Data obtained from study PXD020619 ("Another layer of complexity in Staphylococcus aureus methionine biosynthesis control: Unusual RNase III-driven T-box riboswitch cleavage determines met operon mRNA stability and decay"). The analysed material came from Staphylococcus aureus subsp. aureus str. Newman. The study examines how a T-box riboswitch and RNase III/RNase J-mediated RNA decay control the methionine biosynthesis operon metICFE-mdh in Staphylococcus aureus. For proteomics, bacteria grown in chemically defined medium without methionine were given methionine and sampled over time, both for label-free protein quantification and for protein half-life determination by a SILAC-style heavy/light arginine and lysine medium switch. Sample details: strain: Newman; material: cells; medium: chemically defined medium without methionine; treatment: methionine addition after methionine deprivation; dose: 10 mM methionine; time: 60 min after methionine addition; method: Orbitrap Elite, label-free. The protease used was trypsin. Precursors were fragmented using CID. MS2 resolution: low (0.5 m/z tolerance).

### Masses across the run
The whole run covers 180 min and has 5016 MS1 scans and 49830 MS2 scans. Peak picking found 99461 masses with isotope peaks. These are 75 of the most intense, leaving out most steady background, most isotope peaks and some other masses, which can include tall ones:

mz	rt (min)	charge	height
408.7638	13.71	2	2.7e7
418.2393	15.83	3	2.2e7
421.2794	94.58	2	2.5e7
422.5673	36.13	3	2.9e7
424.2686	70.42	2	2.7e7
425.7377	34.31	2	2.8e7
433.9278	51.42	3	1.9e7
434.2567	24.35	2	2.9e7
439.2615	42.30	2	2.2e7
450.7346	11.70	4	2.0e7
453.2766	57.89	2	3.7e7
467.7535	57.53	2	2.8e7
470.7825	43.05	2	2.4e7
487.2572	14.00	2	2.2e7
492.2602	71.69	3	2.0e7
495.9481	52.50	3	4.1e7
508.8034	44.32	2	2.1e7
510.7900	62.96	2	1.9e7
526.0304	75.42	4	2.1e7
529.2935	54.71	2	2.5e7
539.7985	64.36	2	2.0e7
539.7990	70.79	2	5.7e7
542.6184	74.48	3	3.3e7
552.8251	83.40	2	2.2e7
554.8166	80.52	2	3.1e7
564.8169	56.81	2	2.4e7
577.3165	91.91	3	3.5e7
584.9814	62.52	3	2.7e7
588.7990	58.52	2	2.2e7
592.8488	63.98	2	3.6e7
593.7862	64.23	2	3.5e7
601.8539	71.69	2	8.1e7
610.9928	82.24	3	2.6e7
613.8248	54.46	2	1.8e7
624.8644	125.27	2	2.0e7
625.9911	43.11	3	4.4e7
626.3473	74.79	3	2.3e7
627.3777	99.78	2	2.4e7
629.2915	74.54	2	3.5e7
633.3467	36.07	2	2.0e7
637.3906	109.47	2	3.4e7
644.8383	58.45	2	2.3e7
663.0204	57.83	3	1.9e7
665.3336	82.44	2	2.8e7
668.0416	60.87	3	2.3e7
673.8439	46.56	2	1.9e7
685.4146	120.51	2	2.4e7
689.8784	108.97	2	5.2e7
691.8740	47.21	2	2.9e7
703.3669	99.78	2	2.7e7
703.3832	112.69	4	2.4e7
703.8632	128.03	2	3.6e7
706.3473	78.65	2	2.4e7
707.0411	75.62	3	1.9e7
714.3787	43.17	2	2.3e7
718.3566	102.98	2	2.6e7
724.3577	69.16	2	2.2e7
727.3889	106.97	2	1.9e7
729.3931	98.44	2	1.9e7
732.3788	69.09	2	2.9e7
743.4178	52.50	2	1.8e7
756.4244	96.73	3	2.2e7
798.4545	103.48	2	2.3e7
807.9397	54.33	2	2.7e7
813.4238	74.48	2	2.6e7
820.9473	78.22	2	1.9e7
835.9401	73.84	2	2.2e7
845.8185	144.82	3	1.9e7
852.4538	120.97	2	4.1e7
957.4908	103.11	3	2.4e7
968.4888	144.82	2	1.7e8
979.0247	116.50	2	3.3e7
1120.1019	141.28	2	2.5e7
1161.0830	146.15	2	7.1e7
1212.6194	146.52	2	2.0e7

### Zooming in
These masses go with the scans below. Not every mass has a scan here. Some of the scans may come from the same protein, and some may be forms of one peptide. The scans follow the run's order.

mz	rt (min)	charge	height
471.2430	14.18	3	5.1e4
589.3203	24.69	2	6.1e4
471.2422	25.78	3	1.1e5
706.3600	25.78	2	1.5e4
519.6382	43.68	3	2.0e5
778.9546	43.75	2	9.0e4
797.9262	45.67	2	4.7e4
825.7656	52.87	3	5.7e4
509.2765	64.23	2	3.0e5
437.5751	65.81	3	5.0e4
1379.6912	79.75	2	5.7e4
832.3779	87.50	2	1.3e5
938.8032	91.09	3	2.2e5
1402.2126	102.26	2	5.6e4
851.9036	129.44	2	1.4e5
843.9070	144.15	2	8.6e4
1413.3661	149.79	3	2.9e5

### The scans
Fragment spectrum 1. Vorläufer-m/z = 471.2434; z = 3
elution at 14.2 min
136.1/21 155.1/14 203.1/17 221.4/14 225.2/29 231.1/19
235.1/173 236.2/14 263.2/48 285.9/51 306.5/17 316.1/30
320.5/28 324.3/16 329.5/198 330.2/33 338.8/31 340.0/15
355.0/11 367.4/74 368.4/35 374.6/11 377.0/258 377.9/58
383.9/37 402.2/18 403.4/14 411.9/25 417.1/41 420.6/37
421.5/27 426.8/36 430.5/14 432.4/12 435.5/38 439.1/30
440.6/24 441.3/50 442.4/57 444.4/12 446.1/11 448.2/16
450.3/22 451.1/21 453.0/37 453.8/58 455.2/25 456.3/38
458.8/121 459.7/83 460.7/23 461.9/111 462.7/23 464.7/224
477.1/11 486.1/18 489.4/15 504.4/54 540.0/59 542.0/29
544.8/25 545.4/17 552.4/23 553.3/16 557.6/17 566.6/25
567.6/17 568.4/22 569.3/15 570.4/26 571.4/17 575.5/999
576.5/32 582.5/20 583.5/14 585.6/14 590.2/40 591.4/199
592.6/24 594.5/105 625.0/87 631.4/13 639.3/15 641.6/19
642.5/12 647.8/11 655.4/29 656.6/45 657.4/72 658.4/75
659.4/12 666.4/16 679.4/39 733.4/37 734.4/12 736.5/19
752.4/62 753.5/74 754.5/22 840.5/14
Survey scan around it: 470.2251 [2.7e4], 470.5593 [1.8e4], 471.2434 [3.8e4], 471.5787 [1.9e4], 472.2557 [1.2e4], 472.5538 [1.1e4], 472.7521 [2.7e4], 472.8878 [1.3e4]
Putative peptide: YVAAHH(+57.02)PFTSPK (50%); or YVAAH(+57.02)HPFTSPK (15%)
These differ only in where the modification sits.
Source protein: Aspartate--tRNA ligase (aspS, A6QHH2), if the peptide is right
Peak annotations for the first candidate: 338.8 is y6^2+; 504.4 is y8^2+; 575.5 is y10^2+; 625.0 is y11^2+; 263.2 is b2; 235.1 is a2

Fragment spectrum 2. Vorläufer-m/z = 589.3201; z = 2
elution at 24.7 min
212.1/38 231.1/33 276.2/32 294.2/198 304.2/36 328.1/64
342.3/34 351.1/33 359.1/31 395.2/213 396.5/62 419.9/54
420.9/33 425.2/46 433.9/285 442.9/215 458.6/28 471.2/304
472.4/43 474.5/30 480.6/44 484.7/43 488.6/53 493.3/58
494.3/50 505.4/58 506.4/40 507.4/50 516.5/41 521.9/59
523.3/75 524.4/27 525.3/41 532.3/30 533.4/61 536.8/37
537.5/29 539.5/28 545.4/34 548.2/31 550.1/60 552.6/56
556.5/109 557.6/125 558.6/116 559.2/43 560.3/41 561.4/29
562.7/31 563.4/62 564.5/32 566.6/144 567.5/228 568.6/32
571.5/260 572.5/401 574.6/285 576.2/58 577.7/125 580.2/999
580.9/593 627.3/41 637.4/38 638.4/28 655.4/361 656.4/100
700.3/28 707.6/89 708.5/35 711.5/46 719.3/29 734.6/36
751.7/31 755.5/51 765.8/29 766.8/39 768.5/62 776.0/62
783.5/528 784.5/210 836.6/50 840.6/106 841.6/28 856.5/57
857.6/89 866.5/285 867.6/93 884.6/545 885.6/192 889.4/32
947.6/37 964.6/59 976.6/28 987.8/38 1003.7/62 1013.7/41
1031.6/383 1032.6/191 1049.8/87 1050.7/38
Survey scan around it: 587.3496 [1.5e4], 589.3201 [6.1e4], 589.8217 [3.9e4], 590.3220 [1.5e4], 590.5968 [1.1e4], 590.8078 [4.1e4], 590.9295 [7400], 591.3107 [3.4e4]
Putative peptide: (+57.02)-RQELAQTFK (85%)
Source protein: Aspartate--tRNA ligase (aspS, A6QHH2)
Peak annotations: 294.2 is y2; 395.2 is y3; 523.3 is y4; 707.6 is y6; 836.6 is y7; 964.6 is y8; 342.3 is b2; 471.2 is b3; 655.4 is b5; 783.5 is b6; 884.6 is b7; 442.9 is b7^2+; 1031.6 is b8; 276.2 is y2-H2O; 505.4 is y4-H2O; 637.4 is b5-H2O; 866.5 is b7-H2O; 1013.7 is b8-H2O; 580.2 is precursor-H2O^2+; 524.4 is y4 iso1; 656.4 is b5 iso1; 708.5 is y6 iso1; 784.5 is b6 iso1; 867.6 is b7-H2O iso1; 885.6 is b7 iso1; 1032.6 is b8 iso1

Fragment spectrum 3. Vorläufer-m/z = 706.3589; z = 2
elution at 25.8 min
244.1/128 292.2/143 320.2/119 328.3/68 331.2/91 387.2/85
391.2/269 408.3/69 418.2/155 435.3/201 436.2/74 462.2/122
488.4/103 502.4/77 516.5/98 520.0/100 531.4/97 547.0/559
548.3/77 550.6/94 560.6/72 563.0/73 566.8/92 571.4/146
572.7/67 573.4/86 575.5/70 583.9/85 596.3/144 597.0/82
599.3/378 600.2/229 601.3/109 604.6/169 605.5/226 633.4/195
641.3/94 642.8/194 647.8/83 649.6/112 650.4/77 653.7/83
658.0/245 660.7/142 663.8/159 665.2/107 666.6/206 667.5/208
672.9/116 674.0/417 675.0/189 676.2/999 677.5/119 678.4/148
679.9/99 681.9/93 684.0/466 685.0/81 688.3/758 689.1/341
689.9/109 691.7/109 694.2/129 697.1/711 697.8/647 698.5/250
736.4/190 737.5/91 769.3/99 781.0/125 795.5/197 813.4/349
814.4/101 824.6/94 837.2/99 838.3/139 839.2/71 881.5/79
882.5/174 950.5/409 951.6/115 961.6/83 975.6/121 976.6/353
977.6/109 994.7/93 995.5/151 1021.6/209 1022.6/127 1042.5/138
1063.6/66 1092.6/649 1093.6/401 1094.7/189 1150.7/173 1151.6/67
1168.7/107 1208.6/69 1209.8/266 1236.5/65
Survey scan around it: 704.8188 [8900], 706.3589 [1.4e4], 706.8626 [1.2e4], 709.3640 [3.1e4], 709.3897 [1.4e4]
Putative peptide: (+57.02)-YVAAHHPFTSPK (85%)
Source protein: Aspartate--tRNA ligase (aspS, A6QHH2)
Peak annotations: 244.1 is y2; 331.2 is y3; 676.2 is y6; 813.4 is y7; 950.5 is y8; 1021.6 is y9; 1092.6 is y10; 547.0 is y10^2+; 596.3 is y11^2+; 320.2 is b2; 391.2 is b3; 462.2 is b4; 599.3 is b5; 736.4 is b6; 502.4 is y9-H2O^2+; 1063.6 is b9-H2O; 292.2 is a2; 571.4 is a5; 697.1 is precursor-H2O^2+; 737.5 is b6 iso1; 814.4 is y7 iso1; 951.6 is y8 iso1; 1022.6 is y9 iso1; 1093.6 is y10 iso1

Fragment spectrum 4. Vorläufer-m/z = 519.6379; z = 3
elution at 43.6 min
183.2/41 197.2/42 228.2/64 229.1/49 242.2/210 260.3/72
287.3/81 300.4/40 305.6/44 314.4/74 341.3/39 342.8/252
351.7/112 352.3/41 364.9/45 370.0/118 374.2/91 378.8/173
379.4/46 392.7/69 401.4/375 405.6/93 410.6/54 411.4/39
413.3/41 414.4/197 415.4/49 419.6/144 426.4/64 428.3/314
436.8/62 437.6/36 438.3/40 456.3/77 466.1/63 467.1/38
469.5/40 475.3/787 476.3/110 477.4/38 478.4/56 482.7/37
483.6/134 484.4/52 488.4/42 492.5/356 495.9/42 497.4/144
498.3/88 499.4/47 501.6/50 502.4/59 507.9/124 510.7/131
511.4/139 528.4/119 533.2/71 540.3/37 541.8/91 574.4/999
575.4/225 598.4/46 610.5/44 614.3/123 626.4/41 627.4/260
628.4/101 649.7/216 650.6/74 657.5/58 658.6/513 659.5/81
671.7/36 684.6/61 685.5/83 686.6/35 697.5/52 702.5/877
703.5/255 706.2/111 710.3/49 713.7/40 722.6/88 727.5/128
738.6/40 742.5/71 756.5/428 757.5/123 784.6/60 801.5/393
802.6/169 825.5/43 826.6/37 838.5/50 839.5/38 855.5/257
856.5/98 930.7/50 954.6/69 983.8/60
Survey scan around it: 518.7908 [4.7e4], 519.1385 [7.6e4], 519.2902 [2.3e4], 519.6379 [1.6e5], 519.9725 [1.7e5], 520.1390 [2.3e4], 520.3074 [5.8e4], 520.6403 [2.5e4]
Putative peptide: IKTGQVEVQVTNIK (99%)
Source protein: Aspartate--tRNA ligase (aspS, A6QHH2)
Peak annotations: 260.3 is y2; 374.2 is y3; 475.3 is y4; 574.4 is y5; 702.5 is y6; 801.5 is y7; 401.4 is y7^2+; 658.6 is y12^2+; 722.6 is y13^2+; 528.4 is b5; 627.4 is b6; 756.5 is b7; 378.8 is b7^2+; 855.5 is b8; 428.3 is b8^2+; 492.5 is b9^2+; 541.8 is b10^2+; 706.2 is b13^2+; 685.5 is y6-NH3; 511.4 is b5-NH3; 483.6 is b9-H2O^2+; 242.2 is b2 or y2-H2O; 649.7 is b12^2+ or y12-H2O^2+; 476.3 is y4 iso1; 575.4 is y5 iso1; 628.4 is b6 iso1; 686.6 is y6-NH3 iso1; 703.5 is y6 iso1; 757.5 is b7 iso1; 802.6 is y7 iso1; 856.5 is b8 iso1

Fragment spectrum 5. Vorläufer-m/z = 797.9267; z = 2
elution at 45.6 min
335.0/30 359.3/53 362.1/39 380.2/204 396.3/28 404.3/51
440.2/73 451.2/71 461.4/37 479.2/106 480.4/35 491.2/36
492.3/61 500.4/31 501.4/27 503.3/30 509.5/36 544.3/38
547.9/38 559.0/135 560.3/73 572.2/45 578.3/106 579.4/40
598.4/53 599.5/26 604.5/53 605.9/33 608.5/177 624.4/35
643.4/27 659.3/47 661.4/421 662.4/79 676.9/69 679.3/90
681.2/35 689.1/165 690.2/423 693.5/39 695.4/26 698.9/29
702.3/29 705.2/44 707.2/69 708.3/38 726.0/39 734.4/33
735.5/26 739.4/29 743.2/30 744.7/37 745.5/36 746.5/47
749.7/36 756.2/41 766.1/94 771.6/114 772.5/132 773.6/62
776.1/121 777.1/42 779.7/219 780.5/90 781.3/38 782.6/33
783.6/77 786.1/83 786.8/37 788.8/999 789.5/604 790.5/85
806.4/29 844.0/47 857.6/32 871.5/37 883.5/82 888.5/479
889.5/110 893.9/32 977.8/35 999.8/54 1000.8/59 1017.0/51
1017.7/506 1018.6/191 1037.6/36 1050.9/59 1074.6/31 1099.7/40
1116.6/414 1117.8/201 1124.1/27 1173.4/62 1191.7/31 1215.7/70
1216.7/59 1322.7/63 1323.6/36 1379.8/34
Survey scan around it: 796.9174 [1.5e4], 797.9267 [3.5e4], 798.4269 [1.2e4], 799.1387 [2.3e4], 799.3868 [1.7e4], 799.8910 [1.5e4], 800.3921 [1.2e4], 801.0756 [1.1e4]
Putative peptide: SEYVVEVQGTVTKR (99%)
Source protein: Aspartate--tRNA ligase (aspS, A6QHH2)
Peak annotations: 404.3 is y3; 503.3 is y4; 604.5 is y5; 661.4 is y6; 789.5 is y7; 888.5 is y8; 1017.7 is y9; 1116.6 is y10; 559.0 is y10^2+; 1215.7 is y11; 608.5 is y11^2+; 690.2 is y12^2+; 380.2 is b3; 479.2 is b4; 578.3 is b5; 806.4 is b7; 1191.7 is b11; 643.4 is y6-H2O; 772.5 is y7-NH3; 871.5 is y8-NH3; 1099.7 is y10-NH3; 362.1 is b3-H2O; 560.3 is b5-H2O; 1074.6 is b10-H2O; 451.2 is a4; 679.3 is a6; 788.8 is precursor-H2O^2+; 480.4 is b4 iso1; 579.4 is b5 iso1; 662.4 is y6 iso1; 773.6 is y7-NH3 iso1; 790.5 is y7 iso1; 889.5 is y8 iso1; 1018.6 is y9 iso1; 1117.8 is y10 iso1; 1216.7 is y11 iso1

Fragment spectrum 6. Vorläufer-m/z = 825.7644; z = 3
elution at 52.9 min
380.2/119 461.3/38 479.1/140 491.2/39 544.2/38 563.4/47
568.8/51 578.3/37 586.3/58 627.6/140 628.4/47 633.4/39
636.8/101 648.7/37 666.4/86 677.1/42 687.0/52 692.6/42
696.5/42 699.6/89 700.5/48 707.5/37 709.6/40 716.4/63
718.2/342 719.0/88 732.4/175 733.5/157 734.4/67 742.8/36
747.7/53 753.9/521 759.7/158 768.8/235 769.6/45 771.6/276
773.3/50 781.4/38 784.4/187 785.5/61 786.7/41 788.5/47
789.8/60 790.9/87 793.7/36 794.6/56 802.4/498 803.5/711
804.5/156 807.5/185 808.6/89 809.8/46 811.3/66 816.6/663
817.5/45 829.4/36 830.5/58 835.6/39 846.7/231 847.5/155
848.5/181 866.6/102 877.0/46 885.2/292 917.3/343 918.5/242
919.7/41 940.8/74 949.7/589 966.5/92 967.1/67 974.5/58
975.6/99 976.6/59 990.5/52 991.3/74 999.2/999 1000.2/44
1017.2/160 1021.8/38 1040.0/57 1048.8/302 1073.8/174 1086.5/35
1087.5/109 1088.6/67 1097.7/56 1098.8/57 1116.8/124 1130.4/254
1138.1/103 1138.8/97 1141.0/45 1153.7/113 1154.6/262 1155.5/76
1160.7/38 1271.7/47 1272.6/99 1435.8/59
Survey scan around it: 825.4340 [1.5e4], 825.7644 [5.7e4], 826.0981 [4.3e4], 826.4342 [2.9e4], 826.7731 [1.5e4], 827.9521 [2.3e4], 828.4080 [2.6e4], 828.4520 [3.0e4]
Against scan 5, this peptide measures about 880.43 Da heavier. The peaks in common include that scan's b3, b4 and b5. Shifted by that mass, divided by the ion's charge: that scan's y10^2+ to 999.2 (y18^2+ here), y11^2+ to 1048.8 (y19^2+ here), y12^2+ to 1130.4 (y20^2+ here).
Putative peptide: SEYVVEVQGTVTKRDPETVNPK (99%)
Source protein: Aspartate--tRNA ligase (aspS, A6QHH2)
Peak annotations: 784.4 is y7; 692.6 is y12^2+; 771.6 is y14^2+; 835.6 is y15^2+; 885.2 is y16^2+; 949.7 is y17^2+; 999.2 is y18^2+; 666.4 is y18^3+; 1048.8 is y19^2+; 699.6 is y19^3+; 1130.4 is y20^2+; 753.9 is y20^3+; 380.2 is b3; 479.1 is b4; 578.3 is b5; 707.5 is b6; 846.7 is b15^2+; 1116.8 is b20^2+; 461.3 is b4-H2O; 785.5 is y7 iso1

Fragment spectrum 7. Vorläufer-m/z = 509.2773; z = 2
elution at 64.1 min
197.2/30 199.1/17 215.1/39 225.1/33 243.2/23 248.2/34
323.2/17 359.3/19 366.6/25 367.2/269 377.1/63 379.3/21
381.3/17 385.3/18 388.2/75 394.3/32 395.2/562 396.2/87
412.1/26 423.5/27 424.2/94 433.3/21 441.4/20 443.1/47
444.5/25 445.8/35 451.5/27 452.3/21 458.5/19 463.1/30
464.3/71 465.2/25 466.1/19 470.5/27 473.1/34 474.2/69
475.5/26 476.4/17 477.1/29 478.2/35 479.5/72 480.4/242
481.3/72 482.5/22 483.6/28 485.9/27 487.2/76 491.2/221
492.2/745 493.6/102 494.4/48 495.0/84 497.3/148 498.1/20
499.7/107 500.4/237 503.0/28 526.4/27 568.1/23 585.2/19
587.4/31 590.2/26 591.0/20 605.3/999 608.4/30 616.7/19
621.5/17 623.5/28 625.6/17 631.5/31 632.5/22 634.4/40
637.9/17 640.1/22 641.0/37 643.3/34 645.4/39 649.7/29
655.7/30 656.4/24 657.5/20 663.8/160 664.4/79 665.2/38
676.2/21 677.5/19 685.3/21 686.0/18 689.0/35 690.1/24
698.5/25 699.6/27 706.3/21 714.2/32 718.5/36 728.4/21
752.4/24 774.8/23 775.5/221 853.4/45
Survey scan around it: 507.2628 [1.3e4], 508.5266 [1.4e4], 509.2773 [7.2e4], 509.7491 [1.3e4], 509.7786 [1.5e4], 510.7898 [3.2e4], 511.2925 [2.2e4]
Putative peptide: ELGLIDETK (99%)
Source protein: Aspartate--tRNA ligase (aspS, A6QHH2)
Peak annotations: 248.2 is y2; 377.1 is y3; 492.2 is y4; 605.3 is y5; 775.5 is y7; 243.2 is b2; 526.4 is b5; 474.2 is y4-H2O; 225.1 is b2-H2O; 395.2 is b4-H2O; 752.4 is b7-H2O; 215.1 is a2; 500.4 is precursor-H2O^2+; 396.2 is b4-H2O iso1

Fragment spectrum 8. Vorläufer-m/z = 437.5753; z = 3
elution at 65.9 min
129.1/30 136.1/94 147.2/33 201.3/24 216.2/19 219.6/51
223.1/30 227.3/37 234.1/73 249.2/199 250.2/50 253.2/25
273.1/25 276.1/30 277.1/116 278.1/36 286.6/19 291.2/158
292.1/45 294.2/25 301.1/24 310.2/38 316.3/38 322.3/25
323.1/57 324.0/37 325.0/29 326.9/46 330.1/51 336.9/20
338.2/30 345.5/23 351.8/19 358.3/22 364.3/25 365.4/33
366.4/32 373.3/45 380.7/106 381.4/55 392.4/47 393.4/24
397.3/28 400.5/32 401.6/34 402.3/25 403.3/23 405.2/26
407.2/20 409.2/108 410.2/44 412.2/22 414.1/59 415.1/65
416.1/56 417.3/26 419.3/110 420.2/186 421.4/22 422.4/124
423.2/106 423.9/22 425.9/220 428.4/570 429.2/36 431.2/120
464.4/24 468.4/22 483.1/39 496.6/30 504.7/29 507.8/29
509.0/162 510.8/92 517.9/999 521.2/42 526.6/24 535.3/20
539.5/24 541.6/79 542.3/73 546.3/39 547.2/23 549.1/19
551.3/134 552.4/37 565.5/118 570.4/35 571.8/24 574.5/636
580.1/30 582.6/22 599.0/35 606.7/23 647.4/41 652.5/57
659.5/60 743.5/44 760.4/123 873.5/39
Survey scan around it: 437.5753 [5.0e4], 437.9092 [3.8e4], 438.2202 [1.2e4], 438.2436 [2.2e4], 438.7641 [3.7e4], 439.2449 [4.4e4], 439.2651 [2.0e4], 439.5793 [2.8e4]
Putative peptide: YLRPETLFGSK (99%)
Source protein: Phage conserved hypothetical protein C-terminal domain-containing protein (NWMN_0275, A0A0H3KHG9)
Peak annotations: 147.2 is y1; 234.1 is y2; 291.2 is y3; 551.3 is y5; 517.9 is y9^2+; 574.5 is y10^2+; 277.1 is b2; 760.4 is b6; 380.7 is b6^2+; 873.5 is b7; 510.8 is b8^2+; 273.1 is y3-H2O; 420.2 is y4-H2O; 509.0 is y9-H2O^2+; 565.5 is y10-H2O^2+; 428.4 is b7-H2O^2+; 249.2 is a2; 405.2 is a3; 136.1 is imm. Y; 552.4 is y5 iso1

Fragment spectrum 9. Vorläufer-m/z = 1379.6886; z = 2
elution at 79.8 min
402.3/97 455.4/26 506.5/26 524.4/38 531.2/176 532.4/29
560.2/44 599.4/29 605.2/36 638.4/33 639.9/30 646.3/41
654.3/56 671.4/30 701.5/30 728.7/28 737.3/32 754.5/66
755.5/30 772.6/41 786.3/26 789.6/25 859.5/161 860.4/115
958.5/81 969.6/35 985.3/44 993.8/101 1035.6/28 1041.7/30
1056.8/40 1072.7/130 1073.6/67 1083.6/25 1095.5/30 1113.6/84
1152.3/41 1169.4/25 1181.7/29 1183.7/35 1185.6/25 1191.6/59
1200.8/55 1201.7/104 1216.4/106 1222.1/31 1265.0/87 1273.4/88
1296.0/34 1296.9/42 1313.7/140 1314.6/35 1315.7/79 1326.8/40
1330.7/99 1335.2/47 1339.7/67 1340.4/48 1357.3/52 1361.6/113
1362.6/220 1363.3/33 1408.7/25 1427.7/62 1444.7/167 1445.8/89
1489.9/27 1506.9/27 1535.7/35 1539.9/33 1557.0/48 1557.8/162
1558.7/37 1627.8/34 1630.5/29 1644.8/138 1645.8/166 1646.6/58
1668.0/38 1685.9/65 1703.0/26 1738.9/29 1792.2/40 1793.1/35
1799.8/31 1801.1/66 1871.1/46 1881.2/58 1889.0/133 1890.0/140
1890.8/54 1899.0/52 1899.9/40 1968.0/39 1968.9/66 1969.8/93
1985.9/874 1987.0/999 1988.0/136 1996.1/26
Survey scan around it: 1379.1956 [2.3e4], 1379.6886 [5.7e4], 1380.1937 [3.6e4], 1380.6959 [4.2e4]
Putative peptide: VINKSETPPFSINEENVNVDENIR with an M+1 precursor (99%)
Source protein: Aspartate--tRNA ligase (aspS, A6QHH2)
Peak annotations: 402.3 is y3; 531.2 is y4; 646.3 is y5; 859.5 is y7; 958.5 is y8; 1072.7 is y9; 1201.7 is y10; 1330.7 is y11; 1444.7 is y12; 1557.8 is y13; 1644.8 is y14; 1889.0 is y16; 1985.9 is y17; 993.8 is y17^2+; 1216.4 is y21^2+; 1273.4 is y22^2+; 455.4 is b4; 671.4 is b6; 772.6 is b7; 1113.6 is b10; 1200.8 is b11; 1557.0 is b14; 1685.9 is b15; 1799.8 is b16; 1899.0 is b17; 1627.8 is y14-NH3; 1968.0 is y17-H2O; 1968.9 is y17-NH3; 524.4 is b5-H2O; 654.3 is b6-NH3; 754.5 is b7-H2O; 1296.9 is b12-NH3; 1668.0 is b15-H2O; 1996.1 is b18-NH3; 1313.7 is b12 or y11-NH3; 1073.6 is y9 iso1; 1445.8 is y12 iso1; 1558.7 is y13 iso1; 1645.8 is y14 iso1; 1890.0 is y16 iso1; 1899.9 is b17 iso1; 1969.8 is y17-NH3 iso1; 1987.0 is y17 iso1

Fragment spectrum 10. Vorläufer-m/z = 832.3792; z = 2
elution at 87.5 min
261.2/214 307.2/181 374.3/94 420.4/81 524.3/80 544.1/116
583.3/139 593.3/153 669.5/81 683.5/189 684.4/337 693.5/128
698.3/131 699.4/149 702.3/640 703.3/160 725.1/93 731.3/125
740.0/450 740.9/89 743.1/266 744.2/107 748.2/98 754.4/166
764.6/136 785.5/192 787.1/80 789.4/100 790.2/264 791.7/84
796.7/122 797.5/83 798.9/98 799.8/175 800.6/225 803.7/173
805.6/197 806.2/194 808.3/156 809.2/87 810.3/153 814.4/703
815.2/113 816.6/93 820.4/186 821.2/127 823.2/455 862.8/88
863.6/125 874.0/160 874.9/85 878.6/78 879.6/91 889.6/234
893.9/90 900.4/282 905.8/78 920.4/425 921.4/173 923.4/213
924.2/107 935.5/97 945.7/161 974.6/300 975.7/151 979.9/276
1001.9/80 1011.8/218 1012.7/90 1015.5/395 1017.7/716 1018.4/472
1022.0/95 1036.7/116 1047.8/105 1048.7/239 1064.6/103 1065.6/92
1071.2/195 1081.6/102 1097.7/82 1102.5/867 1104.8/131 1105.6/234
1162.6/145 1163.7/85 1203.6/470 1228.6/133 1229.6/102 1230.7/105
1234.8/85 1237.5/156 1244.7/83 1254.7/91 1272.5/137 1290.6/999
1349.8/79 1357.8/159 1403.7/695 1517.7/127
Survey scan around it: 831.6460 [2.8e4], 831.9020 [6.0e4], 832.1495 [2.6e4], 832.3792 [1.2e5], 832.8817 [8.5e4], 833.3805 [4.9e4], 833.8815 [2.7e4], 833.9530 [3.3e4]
Putative peptide: FILSTSDDSDYIC(+57.02)K (99%)
Source protein: Uncharacterized protein (NWMN_1848, A0A0H3KHK4)
Peak annotations: 307.2 is y2; 420.4 is y3; 583.3 is y4; 698.3 is y5; 785.5 is y6; 900.4 is y7; 1015.5 is y8; 1102.5 is y9; 1203.6 is y10; 1290.6 is y11; 1403.7 is y12; 702.3 is y12^2+; 261.2 is b2; 374.3 is b3; 879.6 is b8; 1081.6 is b10; 1244.7 is b11; 1357.8 is b12; 1517.7 is b13; 823.2 is precursor-H2O^2+

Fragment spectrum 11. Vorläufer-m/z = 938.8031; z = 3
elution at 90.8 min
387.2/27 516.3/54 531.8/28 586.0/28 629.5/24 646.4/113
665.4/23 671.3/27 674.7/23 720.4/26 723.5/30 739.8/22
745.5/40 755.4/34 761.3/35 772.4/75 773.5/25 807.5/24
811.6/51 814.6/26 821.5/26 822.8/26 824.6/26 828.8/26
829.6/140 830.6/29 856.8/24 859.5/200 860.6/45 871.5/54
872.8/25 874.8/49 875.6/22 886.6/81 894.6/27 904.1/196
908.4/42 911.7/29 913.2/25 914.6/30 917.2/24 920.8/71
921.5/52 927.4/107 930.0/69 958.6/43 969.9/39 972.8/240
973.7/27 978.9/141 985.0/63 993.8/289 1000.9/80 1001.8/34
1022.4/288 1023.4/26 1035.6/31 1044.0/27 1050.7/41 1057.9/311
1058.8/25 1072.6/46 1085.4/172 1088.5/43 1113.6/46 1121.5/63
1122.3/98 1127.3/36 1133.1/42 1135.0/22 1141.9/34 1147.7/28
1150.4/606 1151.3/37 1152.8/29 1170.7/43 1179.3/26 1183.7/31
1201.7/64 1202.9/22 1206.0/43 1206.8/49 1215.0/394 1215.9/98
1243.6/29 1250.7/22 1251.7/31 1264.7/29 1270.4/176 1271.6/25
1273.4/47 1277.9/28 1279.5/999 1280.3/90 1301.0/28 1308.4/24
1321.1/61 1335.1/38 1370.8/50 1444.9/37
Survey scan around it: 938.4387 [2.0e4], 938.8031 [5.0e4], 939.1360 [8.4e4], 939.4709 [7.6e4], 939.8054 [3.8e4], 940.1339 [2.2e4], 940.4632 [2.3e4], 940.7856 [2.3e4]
Putative peptide: (+57.02)-VINKSETPPFSINEENVNVDENIR (60%)
Source protein: Aspartate--tRNA ligase (aspS, A6QHH2), if the peptide is right
Peak annotations: 646.4 is y5; 745.5 is y6; 859.5 is y7; 958.6 is y8; 1072.6 is y9; 1201.7 is y10; 1444.9 is y12; 993.8 is y17^2+; 829.6 is b7; 1170.7 is b10; 1370.8 is b12; 978.9 is b17^2+; 1085.4 is b19^2+; 830.6 is b7 iso1; 860.6 is y7 iso1; 1202.9 is y10 iso1

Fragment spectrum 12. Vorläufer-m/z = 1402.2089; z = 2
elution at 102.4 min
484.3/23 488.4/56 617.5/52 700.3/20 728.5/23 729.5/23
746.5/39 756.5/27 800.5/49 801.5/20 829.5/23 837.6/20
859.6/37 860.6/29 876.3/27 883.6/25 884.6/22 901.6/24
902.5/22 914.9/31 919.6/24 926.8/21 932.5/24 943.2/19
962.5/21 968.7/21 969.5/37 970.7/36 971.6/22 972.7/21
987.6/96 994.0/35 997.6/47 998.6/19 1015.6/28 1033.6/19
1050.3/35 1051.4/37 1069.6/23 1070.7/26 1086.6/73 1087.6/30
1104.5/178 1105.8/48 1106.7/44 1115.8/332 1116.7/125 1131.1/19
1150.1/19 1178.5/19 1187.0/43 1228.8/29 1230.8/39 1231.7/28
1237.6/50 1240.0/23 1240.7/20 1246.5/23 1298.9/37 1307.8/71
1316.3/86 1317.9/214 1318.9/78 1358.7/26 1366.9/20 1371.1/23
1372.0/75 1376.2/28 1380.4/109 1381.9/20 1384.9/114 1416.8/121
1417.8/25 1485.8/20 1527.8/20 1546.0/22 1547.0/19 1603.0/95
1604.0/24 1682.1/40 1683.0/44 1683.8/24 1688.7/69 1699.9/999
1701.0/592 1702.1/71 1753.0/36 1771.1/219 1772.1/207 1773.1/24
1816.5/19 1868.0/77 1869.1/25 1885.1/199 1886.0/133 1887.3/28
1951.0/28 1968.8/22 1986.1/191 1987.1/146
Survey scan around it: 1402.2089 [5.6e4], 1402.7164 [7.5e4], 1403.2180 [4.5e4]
Putative peptide: TASATC(+57.02)LLTNAPGEVSDKQLEELSLR (99%)
Source protein: Aspartate--tRNA ligase (aspS, A6QHH2)
Peak annotations: 488.4 is y4; 617.5 is y5; 746.5 is y6; 859.6 is y7; 987.6 is y8; 1115.8 is y9; 1230.8 is y10; 1317.9 is y11; 1416.8 is y12; 1603.0 is y14; 1699.9 is y15; 1771.1 is y16; 1885.1 is y17; 1986.1 is y18; 1050.3 is y19^2+; 1316.3 is y24^2+; 919.6 is b9; 1033.6 is b10; 1104.5 is b11; 1688.7 is b17; 728.5 is y6-H2O; 729.5 is y6-NH3; 969.5 is y8-H2O; 1527.8 is y13-H2O; 1753.0 is y16-H2O; 1868.0 is y17-NH3; 800.5 is b8-H2O; 901.6 is b9-H2O; 1015.6 is b10-H2O; 1086.6 is b11-H2O; 801.5 is b8-H2O iso1; 1116.7 is y9 iso1; 1231.7 is y10 iso1; 1318.9 is y11 iso1; 1417.8 is y12 iso1; 1604.0 is y14 iso1; 1701.0 is y15 iso1; 1772.1 is y16 iso1; 1869.1 is y17-NH3 iso1; 1886.0 is y17 iso1; 1987.1 is y18 iso1

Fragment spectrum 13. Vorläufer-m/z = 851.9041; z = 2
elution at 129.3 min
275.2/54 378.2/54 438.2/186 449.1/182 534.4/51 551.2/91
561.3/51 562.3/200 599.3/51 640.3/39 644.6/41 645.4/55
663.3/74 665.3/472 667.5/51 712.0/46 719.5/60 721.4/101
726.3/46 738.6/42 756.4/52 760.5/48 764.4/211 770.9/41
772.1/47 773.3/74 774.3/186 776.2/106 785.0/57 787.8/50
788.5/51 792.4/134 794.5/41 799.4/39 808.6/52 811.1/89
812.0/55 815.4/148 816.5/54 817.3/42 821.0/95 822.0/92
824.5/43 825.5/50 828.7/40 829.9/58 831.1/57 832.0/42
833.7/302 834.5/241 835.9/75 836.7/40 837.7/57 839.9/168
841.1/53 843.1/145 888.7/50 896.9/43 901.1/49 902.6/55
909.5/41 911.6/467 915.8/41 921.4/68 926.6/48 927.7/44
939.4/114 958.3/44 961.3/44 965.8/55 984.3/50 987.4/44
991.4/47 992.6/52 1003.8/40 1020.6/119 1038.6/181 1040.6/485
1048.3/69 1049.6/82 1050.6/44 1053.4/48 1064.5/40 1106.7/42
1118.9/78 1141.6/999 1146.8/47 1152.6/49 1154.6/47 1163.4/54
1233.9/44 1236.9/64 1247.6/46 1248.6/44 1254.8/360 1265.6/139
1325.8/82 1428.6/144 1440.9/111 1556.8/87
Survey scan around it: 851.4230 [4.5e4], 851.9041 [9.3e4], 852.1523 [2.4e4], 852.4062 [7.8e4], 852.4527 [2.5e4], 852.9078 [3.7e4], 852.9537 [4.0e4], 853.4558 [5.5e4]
Putative peptide: DM(+15.99)DALTEFVNIYGAK (99%)
Source protein: Aspartate--tRNA ligase (aspS, A6QHH2)
Peak annotations: 275.2 is y3; 438.2 is y4; 551.2 is y5; 665.3 is y6; 764.4 is y7; 911.6 is y8; 1040.6 is y9; 1141.6 is y10; 1254.8 is y11; 1325.8 is y12; 1440.9 is y13; 378.2 is b3; 449.1 is b4; 562.3 is b5; 663.3 is b6; 792.4 is b7; 939.4 is b8; 1038.6 is b9; 1152.6 is b10; 1265.6 is b11; 1428.6 is b12; 1556.8 is b14; 1236.9 is y11-H2O; 645.4 is b6-H2O; 774.3 is b7-H2O; 921.4 is b8-H2O; 1020.6 is b9-H2O; 1247.6 is b11-H2O; 843.1 is precursor-H2O^2+

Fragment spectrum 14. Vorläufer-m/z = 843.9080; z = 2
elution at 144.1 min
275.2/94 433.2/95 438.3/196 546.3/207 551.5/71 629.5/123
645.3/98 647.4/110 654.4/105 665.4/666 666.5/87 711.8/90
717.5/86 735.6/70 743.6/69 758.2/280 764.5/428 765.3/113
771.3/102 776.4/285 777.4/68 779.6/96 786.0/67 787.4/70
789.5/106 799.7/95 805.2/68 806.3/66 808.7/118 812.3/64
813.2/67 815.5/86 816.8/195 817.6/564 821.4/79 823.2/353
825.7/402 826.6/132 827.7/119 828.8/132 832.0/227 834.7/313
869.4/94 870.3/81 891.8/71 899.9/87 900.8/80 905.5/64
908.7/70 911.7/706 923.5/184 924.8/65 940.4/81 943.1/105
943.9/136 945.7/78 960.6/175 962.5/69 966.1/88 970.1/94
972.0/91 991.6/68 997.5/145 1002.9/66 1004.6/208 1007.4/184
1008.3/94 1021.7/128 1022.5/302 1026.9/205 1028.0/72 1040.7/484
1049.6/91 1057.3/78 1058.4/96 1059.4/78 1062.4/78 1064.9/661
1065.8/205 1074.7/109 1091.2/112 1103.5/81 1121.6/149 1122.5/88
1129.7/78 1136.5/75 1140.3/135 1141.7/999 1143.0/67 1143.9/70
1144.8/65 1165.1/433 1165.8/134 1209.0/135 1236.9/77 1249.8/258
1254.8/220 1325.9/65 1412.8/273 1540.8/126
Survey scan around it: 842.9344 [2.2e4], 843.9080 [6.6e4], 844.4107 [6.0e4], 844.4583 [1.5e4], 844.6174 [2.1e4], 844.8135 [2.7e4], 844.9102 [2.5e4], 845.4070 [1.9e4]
Relative to scan 13, this peptide measures about 15.99 Da lighter. Recurring here: that scan's y5, y6, y7, y8, y9, y10, y11 and y12. Shifted by that mass: scan 13's b4 to 433.2, b5 to 546.3, b6 to 647.4, b7 to 776.4, b8 to 923.5.
Putative peptide: DMDALTEFVNIYGAK (99%)
Source protein: Aspartate--tRNA ligase (aspS, A6QHH2)
Peak annotations: 275.2 is y3; 438.3 is y4; 551.5 is y5; 665.4 is y6; 764.5 is y7; 911.7 is y8; 1040.7 is y9; 1141.7 is y10; 1254.8 is y11; 1325.9 is y12; 433.2 is b4; 546.3 is b5; 647.4 is b6; 776.4 is b7; 923.5 is b8; 1022.5 is b9; 1136.5 is b10; 1412.8 is b12; 1540.8 is b14; 1236.9 is y11-H2O; 905.5 is b8-H2O; 1004.6 is b9-H2O; 834.7 is precursor-H2O^2+; 666.5 is y6 iso1; 777.4 is b7 iso1

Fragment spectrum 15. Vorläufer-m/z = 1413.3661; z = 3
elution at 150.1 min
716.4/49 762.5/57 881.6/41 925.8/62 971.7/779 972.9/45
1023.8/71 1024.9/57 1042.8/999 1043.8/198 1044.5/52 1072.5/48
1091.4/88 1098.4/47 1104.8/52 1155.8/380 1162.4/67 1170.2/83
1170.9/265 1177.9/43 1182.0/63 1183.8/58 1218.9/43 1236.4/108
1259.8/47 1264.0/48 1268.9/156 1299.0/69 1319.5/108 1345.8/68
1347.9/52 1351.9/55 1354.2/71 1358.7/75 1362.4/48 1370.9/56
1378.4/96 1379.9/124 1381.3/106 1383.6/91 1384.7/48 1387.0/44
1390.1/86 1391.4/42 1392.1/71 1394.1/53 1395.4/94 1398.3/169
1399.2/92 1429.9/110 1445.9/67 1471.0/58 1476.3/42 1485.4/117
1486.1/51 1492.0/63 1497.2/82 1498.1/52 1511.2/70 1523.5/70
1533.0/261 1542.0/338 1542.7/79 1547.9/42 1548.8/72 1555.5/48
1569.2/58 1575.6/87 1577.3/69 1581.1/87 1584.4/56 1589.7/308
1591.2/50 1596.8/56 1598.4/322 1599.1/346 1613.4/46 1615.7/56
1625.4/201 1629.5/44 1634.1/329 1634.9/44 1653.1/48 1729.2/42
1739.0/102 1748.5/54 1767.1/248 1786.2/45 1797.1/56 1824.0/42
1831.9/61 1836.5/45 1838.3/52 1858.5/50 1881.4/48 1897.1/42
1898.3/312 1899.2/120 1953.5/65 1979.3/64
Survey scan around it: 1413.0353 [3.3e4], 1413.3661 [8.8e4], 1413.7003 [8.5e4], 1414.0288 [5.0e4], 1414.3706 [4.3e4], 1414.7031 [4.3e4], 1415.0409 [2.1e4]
Putative peptide: no peptide assigned

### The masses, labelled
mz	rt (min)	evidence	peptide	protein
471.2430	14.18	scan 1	YVAAHH(+57.02)PFTSPK (uncertain)	aspS, if the peptide is right
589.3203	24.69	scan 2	(+57.02)-RQELAQTFK	aspS
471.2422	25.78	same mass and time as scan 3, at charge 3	(+57.02)-YVAAHHPFTSPK	aspS
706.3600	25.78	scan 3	(+57.02)-YVAAHHPFTSPK	aspS
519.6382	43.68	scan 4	IKTGQVEVQVTNIK	aspS
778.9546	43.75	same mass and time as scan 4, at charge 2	IKTGQVEVQVTNIK	aspS
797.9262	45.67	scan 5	SEYVVEVQGTVTKR	aspS
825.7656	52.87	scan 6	SEYVVEVQGTVTKRDPETVNPK	aspS
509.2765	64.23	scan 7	ELGLIDETK	aspS
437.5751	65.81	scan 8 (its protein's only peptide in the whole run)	YLRPETLFGSK	Phage conserved hypothetical protein C-terminal domain-containing protein (A0A0H3KHG9) (rests on one peptide)
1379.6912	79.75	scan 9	VINKSETPPFSINEENVNVDENIR with an M+1 precursor	aspS
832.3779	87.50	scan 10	FILSTSDDSDYIC(+57.02)K	Uncharacterized protein (A0A0H3KHK4)
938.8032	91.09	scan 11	(+57.02)-VINKSETPPFSINEENVNVDENIR (uncertain)	aspS, if the peptide is right
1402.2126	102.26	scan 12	TASATC(+57.02)LLTNAPGEVSDKQLEELSLR	aspS
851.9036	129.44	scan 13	DM(+15.99)DALTEFVNIYGAK	aspS
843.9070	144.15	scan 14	DMDALTEFVNIYGAK	aspS
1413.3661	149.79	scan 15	unassigned	-

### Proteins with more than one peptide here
- Scans 2, 3, 4, 5, 6, 7, 9, 12, 13 and 14: 9 peptides of Aspartate--tRNA ligase (aspS, A6QHH2). These scans cover residues 68-127, 137-145, 340-354, 418-426, 447-458 and 560-585 of its 588 residues. Scans 1 and 11 may belong here too.